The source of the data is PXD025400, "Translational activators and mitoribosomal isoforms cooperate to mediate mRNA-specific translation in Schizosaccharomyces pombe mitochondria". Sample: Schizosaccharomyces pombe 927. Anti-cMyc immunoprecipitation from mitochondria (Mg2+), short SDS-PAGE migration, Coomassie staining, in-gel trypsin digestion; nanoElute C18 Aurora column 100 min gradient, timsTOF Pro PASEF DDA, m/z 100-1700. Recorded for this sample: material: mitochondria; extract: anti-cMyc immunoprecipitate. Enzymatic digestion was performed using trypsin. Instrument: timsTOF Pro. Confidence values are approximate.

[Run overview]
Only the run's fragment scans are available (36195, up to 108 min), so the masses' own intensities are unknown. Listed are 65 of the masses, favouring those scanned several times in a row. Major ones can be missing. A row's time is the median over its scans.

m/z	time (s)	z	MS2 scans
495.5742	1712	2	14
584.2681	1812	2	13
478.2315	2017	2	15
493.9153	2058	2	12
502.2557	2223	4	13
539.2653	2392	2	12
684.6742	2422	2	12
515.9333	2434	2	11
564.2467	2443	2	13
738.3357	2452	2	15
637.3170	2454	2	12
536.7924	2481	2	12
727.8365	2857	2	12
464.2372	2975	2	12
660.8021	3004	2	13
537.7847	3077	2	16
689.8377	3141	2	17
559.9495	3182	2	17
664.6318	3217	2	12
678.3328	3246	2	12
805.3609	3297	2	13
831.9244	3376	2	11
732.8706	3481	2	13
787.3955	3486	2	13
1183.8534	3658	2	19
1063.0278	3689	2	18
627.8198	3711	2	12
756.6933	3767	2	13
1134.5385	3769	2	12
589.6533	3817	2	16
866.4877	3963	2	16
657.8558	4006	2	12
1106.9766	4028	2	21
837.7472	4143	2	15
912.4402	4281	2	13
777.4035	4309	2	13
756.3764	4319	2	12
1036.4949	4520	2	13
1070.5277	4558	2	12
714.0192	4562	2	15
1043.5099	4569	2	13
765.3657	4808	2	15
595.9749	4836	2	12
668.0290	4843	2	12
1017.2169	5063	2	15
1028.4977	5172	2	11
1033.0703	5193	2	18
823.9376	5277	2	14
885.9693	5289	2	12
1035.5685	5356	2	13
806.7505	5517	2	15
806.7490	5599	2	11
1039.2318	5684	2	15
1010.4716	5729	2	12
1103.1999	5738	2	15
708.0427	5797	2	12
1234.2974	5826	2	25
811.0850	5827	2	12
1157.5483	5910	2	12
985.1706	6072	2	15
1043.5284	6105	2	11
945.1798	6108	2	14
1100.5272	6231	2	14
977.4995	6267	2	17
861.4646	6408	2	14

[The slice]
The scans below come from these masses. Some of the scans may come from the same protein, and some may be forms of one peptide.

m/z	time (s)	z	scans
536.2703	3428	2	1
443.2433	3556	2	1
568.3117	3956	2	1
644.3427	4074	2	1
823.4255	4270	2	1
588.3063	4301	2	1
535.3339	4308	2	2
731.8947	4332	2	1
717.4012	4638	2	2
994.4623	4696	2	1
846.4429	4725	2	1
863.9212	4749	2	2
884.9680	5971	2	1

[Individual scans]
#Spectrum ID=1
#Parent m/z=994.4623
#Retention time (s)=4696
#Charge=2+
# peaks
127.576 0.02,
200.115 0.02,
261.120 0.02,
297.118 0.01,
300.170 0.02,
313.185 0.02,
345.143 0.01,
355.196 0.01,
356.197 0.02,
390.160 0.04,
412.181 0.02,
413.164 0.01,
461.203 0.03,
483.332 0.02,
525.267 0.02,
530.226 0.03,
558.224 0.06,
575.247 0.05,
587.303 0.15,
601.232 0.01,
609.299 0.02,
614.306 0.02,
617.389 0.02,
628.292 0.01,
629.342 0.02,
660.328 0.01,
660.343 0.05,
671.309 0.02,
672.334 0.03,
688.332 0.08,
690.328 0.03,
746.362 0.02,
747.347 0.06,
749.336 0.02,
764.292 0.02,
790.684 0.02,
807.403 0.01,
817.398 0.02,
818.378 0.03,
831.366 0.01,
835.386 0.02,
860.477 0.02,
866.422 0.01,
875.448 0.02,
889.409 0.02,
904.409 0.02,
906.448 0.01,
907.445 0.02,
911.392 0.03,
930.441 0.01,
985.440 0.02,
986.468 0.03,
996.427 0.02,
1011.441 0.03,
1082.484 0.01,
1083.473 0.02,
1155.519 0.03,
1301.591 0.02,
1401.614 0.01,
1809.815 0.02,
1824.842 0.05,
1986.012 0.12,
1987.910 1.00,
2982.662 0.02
Peptide: YPEANLFAATYC(cam)PDEVK
Match confidence: 99%
Protein: Probable coatomer subunit beta' (sec27, O42937)
Fragment annotation: [(1987.910, "precursor"), (587.303, "y5"), (688.332, "b6"), (747.347, "y6"), (558.224, "b5-NH3"), (575.247, "b5"), (1824.842, "y16"), (390.160, "b3"), (672.334, "PEANLF internal"), (461.203, "b4"), (1011.441, "y8"), (818.378, "b7-NH3"), (889.409, "b8-NH3"), (525.267, "PEANL internal"), (261.120, "b2"), (904.409, "y16-NH3++"), (671.309, "b6-NH3"), (817.398, "b7-H2O"), (985.440, "precursor-H2O++"), (835.386, "b7"), (412.181, "PEAN internal"), (807.403, "a7"), (1082.484, "y9"), (1401.614, "b12"), (906.448, "b8")]

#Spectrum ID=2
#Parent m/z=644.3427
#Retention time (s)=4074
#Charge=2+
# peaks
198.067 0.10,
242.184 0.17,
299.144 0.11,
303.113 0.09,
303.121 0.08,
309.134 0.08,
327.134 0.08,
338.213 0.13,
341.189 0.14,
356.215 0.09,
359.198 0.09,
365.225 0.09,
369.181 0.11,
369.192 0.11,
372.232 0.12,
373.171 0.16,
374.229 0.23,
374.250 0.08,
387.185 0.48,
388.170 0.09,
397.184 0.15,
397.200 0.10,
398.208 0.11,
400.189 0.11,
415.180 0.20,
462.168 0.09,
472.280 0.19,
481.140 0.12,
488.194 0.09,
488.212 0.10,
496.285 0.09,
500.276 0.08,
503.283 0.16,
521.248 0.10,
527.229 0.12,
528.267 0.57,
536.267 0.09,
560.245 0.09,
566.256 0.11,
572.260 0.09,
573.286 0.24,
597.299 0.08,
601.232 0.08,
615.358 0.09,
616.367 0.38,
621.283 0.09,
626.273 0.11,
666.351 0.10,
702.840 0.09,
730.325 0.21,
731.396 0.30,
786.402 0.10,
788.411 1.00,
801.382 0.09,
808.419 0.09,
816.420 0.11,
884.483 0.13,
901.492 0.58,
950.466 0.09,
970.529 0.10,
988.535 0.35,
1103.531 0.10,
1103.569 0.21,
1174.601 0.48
Peptide: IADSLGDLELKN
Match confidence: 99%
Protein: Probable coatomer subunit beta' (sec27, O42937)
Fragment annotation: [(788.411, "y7"), (901.492, "y8"), (387.185, "b4"), (1174.601, "y11"), (616.367, "y5"), (988.535, "y9"), (731.396, "y6"), (1103.569, "y10"), (472.280, "a5"), (503.283, "y4"), (373.171, "DSLG internal"), (884.483, "y8-NH3"), (369.181, "b4-H2O"), (970.529, "y9-H2O"), (500.276, "b5")]

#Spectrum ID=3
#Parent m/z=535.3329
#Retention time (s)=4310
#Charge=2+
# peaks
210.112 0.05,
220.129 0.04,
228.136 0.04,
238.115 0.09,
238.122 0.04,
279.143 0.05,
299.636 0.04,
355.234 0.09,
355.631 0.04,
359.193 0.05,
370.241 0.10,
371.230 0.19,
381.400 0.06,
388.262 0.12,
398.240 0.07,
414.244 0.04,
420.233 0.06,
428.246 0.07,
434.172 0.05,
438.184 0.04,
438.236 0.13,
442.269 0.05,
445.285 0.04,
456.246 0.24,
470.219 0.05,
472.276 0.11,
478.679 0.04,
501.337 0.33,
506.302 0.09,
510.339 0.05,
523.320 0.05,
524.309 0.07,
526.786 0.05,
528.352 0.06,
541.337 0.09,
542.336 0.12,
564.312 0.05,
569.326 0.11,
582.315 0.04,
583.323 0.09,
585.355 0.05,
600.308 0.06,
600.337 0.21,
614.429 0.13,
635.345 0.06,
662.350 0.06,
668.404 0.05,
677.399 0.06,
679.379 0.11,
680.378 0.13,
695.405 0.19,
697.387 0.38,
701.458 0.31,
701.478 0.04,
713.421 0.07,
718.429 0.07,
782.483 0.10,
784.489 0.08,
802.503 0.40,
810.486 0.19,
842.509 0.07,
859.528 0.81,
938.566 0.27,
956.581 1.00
Peptide: LPGTSLLQIK
Match confidence: 99%
Protein: Seipin homolog (SPAC3A11.04, O14119)
Fragment annotation: [(956.581, "y9"), (859.528, "y8"), (802.503, "y7"), (501.337, "y4"), (701.458, "y6"), (938.566, "y9-H2O"), (456.246, "b5"), (810.486, "b8"), (371.230, "y3-NH3"), (614.429, "y5"), (438.236, "b5-H2O"), (388.262, "y3"), (569.326, "b6"), (782.483, "a8"), (355.234, "LLQ internal"), (541.337, "a6"), (784.489, "y7-H2O"), (842.509, "y8-NH3"), (442.269, "SLLQ internal"), (359.193, "GTSL internal")]

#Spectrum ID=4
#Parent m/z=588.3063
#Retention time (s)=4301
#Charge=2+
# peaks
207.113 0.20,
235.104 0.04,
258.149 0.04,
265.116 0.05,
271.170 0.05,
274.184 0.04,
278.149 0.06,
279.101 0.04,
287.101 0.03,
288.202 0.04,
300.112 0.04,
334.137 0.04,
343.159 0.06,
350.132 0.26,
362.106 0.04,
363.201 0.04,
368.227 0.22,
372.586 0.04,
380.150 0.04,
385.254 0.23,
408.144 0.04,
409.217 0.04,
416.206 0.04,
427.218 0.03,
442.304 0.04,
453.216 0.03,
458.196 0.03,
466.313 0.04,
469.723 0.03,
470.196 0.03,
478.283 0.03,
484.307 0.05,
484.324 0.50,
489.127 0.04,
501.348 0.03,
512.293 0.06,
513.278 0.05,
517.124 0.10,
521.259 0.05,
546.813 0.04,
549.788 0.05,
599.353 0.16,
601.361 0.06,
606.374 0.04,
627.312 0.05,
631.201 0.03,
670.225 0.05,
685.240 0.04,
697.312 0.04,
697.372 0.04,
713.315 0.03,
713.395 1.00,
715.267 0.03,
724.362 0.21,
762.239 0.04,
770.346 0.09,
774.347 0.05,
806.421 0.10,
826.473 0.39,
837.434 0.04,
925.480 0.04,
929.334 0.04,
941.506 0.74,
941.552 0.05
Peptide: SFDINDVPIR
Match confidence: 99%
Protein: Probable coatomer subunit beta' (sec27, O42937)
Fragment annotation: [(713.395, "y6"), (941.506, "y8"), (484.324, "y4"), (826.473, "y7"), (350.132, "b3"), (385.254, "y3"), (368.227, "y3-NH3"), (207.113, "a2"), (599.353, "y5"), (343.159, "DIN internal"), (288.202, "y2"), (235.104, "b2"), (466.313, "y4-H2O")]

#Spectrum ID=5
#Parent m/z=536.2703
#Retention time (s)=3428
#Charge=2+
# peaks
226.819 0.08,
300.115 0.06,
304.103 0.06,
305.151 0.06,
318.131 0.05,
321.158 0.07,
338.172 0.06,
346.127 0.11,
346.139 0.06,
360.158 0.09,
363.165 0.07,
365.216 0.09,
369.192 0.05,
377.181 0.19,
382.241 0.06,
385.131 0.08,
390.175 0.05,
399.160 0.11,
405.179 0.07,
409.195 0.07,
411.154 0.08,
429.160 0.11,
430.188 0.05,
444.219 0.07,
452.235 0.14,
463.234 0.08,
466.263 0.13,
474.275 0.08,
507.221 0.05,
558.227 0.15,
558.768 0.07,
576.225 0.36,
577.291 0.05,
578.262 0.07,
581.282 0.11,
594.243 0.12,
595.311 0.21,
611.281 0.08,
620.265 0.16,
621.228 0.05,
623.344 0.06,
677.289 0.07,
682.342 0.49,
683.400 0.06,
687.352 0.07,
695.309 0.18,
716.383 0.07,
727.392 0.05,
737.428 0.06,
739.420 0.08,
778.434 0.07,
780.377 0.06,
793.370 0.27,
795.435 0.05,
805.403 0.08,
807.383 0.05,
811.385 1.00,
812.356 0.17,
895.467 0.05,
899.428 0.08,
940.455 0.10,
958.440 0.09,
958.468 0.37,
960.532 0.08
Peptide: LFESETFAK
Match confidence: 99%
Protein: Seipin homolog (SPAC3A11.04, O14119)
Fragment annotation: [(811.385, "y7"), (682.342, "y6"), (793.370, "y7-H2O"), (595.311, "y5"), (466.263, "y4"), (346.127, "ESE internal"), (940.455, "y8-H2O"), (365.216, "y3"), (958.440, "y8"), (577.291, "y5-H2O"), (318.131, "SET internal")]

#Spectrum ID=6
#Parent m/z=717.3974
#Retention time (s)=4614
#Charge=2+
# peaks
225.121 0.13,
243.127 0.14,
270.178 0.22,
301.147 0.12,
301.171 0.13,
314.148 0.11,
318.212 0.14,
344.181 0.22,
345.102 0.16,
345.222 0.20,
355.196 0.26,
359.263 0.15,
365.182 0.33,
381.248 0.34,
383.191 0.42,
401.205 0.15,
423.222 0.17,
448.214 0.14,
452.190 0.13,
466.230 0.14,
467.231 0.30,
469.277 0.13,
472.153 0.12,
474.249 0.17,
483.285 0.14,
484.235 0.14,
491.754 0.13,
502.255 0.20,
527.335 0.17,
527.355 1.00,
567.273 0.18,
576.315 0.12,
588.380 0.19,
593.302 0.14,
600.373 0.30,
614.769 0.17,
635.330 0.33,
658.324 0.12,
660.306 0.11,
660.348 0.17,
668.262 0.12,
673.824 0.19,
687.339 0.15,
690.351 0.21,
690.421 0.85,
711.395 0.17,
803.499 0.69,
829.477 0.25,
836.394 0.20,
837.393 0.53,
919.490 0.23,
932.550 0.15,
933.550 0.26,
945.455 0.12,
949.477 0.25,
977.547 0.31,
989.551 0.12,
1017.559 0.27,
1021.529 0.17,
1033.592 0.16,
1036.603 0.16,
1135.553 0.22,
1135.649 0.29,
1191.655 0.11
Peptide: ELGTTELYPAVLK
Match confidence: 99%
Protein: Probable coatomer subunit beta' (sec27, O42937)
Fragment annotation: [(527.355, "y5"), (690.421, "y6"), (803.499, "y7"), (383.191, "b4-H2O"), (381.248, "PAVL internal"), (344.181, "TEL internal"), (502.255, "b5"), (1033.592, "y9"), (359.263, "y3"), (401.205, "b4"), (932.550, "y8"), (484.235, "b5-H2O"), (225.121, "b2-H2O"), (1191.655, "y11")]

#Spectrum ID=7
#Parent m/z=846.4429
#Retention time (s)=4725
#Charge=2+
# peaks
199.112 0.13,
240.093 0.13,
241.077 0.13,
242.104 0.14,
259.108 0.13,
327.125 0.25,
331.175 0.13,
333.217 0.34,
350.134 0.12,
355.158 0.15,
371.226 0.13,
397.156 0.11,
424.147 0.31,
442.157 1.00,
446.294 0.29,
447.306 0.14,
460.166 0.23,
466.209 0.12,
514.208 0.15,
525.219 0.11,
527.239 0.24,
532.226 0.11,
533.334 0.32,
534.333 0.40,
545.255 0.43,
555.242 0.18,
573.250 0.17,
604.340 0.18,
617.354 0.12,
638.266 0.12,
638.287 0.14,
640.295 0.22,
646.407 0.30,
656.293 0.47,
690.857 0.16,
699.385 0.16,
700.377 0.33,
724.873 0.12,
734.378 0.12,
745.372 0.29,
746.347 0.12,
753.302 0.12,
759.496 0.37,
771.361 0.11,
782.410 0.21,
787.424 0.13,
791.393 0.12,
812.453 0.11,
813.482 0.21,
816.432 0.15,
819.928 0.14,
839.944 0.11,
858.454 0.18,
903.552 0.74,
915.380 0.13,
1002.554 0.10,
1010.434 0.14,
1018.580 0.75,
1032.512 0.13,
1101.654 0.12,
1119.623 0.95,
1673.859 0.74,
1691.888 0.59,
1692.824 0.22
Peptide: EQSDLTDGSLISLSVK
Match confidence: 99%
Protein: Probable coatomer subunit beta' (sec27, O42937)
Fragment annotation: [(442.157, "b4-H2O"), (1119.623, "y11"), (1018.580, "y10"), (903.552, "y9"), (656.293, "b6-H2O"), (545.255, "a5"), (759.496, "y7"), (333.217, "y3"), (533.334, "y5"), (646.407, "y6"), (446.294, "y4"), (327.125, "b3-H2O"), (460.166, "b4"), (555.242, "b5-H2O"), (573.250, "b5"), (915.380, "b9-H2O"), (371.226, "GSLI internal"), (240.093, "b2-H2O")]

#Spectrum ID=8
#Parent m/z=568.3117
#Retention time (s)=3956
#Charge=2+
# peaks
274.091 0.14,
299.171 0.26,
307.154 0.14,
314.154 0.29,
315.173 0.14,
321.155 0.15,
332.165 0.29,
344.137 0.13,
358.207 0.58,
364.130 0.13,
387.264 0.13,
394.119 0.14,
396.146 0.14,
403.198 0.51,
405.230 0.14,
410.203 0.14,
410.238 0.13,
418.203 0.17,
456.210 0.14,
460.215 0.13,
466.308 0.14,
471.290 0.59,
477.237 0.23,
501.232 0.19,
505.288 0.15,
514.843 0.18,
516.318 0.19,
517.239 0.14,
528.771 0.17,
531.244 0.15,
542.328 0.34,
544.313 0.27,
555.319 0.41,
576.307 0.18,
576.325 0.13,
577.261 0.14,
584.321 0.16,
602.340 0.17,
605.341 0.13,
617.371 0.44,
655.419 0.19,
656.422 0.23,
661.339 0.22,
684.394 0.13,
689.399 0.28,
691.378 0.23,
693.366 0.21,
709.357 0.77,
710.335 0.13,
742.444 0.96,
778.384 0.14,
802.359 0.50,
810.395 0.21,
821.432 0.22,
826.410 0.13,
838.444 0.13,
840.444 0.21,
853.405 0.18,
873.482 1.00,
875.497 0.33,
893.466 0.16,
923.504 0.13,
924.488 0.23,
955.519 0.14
Peptide: YVMSLAINPK
Match confidence: 99%
Protein: Probable coatomer subunit beta' (sec27, O42937)
Fragment annotation: [(873.482, "y8"), (742.444, "y7"), (471.290, "y4"), (358.207, "y3"), (403.198, "MSLA internal"), (542.328, "y5"), (314.154, "MSL-H2O internal"), (332.165, "MSL internal"), (299.171, "AIN internal"), (955.519, "y9-NH3")]

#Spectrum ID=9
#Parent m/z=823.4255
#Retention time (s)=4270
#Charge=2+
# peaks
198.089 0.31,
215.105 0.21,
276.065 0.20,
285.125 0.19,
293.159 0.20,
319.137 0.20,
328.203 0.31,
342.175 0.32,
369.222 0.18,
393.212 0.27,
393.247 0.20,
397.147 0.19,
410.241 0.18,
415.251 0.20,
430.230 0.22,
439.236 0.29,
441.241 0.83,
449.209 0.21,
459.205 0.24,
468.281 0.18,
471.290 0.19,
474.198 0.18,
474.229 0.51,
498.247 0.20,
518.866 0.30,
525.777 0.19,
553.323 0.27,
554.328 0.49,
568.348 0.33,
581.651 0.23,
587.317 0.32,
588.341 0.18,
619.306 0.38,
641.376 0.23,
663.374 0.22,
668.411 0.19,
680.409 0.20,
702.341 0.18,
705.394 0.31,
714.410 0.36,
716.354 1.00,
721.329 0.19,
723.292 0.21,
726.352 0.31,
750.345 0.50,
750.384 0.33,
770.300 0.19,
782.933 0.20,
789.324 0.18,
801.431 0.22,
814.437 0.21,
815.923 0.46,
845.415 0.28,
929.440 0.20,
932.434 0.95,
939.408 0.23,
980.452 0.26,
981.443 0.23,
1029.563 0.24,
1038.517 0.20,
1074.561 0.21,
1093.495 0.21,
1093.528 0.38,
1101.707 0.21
Peptide: VVSSLDLSEEISPDR
Match confidence: 90%
Protein: Uncharacterized protein C211.03 (SPBC211.03c, Q9P7R8)
Fragment annotation: [(716.354, "y6"), (932.434, "y8"), (474.229, "y4"), (714.410, "b7"), (587.317, "y5"), (845.415, "y7"), (801.431, "b8"), (468.281, "b5-H2O")]
Looks chimeric with: VVNQLLTEMDGVNSK, charge 2, m/z 823.92; its peaks: b5 554.328, y6 619.306, y7 750.345, y10 1093.528

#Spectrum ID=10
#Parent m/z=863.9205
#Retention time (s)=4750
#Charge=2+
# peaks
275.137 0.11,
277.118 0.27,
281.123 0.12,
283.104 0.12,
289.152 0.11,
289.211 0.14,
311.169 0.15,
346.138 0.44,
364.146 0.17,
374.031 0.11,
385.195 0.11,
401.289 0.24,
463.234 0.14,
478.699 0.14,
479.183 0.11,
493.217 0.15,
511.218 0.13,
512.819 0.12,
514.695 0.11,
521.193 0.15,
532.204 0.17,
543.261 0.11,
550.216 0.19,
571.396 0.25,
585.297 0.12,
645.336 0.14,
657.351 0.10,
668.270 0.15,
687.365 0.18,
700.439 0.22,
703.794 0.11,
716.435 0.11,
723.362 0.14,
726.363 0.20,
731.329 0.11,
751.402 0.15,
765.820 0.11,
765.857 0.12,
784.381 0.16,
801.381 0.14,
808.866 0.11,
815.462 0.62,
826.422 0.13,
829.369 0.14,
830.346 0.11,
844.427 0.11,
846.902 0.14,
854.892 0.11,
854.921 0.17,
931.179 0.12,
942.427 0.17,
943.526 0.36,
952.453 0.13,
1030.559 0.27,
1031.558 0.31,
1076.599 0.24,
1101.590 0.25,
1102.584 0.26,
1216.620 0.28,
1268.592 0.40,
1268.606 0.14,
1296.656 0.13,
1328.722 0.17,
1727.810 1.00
Peptide: FESFDASQDEAVLLR
Match confidence: 99%
Protein: Uncharacterized protein C211.03 (SPBC211.03c, Q9P7R8)
Fragment annotation: [(815.462, "y7"), (346.138, "b3-H2O"), (943.526, "y8"), (1031.558, "y9 isotope"), (1216.620, "y11"), (1030.559, "y9"), (277.118, "b2"), (1102.584, "y10 isotope"), (1101.590, "y10"), (571.396, "y5"), (401.289, "y3"), (700.439, "y6"), (364.146, "b3"), (854.921, "precursor-H2O++"), (493.217, "b4-H2O"), (511.218, "b4")]

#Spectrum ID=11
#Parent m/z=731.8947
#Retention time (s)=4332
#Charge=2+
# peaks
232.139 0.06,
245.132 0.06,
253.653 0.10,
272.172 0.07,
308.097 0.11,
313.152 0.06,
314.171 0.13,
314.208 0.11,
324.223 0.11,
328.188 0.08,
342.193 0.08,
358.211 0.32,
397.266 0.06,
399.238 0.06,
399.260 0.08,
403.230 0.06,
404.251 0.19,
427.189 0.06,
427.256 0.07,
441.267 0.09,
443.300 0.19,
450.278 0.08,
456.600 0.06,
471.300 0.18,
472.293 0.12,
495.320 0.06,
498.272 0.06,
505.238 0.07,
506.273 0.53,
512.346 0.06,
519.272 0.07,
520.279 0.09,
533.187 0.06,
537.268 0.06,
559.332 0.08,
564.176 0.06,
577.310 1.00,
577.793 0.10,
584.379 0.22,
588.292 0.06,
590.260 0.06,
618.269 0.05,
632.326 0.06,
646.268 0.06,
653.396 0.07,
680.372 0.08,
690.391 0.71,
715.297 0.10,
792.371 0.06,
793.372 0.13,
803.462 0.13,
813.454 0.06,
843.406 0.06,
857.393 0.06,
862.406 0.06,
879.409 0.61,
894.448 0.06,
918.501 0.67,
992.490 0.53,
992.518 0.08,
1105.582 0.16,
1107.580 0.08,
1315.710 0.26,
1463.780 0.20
Peptide: FPIIISGSEDGTVK
Match confidence: 99%
Protein: Probable coatomer subunit beta' (sec27, O42937)
Fragment annotation: [(879.409, "y9"), (992.490, "y10"), (358.211, "b3"), (1315.710, "y13"), (584.379, "b5"), (443.300, "a4"), (404.251, "y4"), (471.300, "b4"), (1105.582, "y11"), (314.208, "IIS internal"), (519.272, "y5"), (653.396, "b6-H2O"), (245.132, "b2"), (792.371, "y8")]

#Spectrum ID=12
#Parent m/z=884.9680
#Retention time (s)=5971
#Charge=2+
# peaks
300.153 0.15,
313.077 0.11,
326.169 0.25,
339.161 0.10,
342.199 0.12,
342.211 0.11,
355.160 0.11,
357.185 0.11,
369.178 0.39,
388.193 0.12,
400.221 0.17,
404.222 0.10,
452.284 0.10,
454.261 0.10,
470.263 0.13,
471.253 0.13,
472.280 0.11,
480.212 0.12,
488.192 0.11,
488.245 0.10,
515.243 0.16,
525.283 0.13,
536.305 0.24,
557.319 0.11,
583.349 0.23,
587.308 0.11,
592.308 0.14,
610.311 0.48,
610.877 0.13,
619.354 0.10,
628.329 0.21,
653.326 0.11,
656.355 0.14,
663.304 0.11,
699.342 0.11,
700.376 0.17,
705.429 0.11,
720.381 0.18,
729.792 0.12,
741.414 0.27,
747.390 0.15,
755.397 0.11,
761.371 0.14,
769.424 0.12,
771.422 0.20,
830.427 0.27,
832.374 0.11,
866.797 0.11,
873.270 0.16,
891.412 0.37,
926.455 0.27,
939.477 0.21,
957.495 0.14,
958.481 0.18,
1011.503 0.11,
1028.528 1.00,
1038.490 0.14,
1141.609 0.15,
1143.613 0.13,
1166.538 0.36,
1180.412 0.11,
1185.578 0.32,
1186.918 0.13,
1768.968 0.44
Peptide: LDIASQIAQELDDPLK
Match confidence: 90%
Protein: Probable coatomer subunit beta' (sec27, O42937)
Fragment annotation: [(1028.528, "y9"), (610.311, "b6-H2O"), (741.414, "b7"), (326.169, "DPL internal"), (628.329, "b6"), (939.477, "y8-H2O"), (400.221, "IASQ internal"), (700.376, "y6"), (1141.609, "y10"), (300.153, "DIA internal"), (957.495, "y8"), (342.199, "b3"), (587.308, "y5"), (1011.503, "y9-NH3"), (472.280, "y4"), (454.261, "y4-H2O")]

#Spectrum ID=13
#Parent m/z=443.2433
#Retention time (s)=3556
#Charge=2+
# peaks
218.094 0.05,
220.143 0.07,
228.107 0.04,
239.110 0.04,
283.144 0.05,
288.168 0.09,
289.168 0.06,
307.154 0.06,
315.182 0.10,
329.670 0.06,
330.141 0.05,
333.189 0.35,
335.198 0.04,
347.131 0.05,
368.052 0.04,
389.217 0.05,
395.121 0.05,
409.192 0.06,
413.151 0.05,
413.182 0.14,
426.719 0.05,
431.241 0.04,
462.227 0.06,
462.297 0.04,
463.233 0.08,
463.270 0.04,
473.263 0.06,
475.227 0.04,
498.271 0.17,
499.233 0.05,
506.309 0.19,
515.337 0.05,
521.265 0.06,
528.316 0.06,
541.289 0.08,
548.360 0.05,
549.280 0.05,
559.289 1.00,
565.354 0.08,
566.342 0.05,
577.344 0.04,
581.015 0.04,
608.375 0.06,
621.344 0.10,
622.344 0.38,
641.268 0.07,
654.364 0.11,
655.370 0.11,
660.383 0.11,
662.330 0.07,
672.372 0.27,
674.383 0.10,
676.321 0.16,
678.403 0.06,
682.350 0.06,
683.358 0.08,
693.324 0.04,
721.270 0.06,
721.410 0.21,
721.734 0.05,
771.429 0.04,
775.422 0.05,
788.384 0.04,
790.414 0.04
Peptide: NVLPEWK
Match confidence: 99%
Protein: Probable coatomer subunit beta' (sec27, O42937)
Fragment annotation: [(559.289, "y4"), (333.189, "y2"), (672.372, "y5"), (654.364, "y5-H2O"), (462.227, "y3"), (771.429, "y6")]

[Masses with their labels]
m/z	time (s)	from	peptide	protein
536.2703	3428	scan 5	LFESETFAK	SPAC3A11.04
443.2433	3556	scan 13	NVLPEWK	sec27
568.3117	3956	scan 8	YVMSLAINPK	sec27
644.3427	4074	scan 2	IADSLGDLELKN	sec27
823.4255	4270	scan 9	VVSSLDLSEEISPDR	SPBC211.03c
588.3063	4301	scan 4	SFDINDVPIR	sec27
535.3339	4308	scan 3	LPGTSLLQIK	SPAC3A11.04
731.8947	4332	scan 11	FPIIISGSEDGTVK	sec27
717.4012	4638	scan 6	ELGTTELYPAVLK	sec27
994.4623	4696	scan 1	YPEANLFAATYC(cam)PDEVK	sec27
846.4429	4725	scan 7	EQSDLTDGSLISLSVK	sec27
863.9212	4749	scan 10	FESFDASQDEAVLLR	SPBC211.03c
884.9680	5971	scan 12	LDIASQIAQELDDPLK	sec27

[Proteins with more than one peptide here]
- Scans 1, 2, 4, 6, 7, 8, 11, 12 and 13: 9 peptides of Probable coatomer subunit beta' (sec27, O42937). These scans cover residues 51-60, 143-152, 240-253, 331-359, 654-669, 751-774 and 785-796 of its 796 residues.
- Scans 3 and 5: 2 peptides of Seipin homolog (SPAC3A11.04, O14119). These scans cover residues 71-80 and 150-158 of its 249 residues.
- Scans 9 and 10: 2 peptides of Uncharacterized protein C211.03 (SPBC211.03c, Q9P7R8). These scans cover residues 162-176 and 409-423 of its 1462 residues.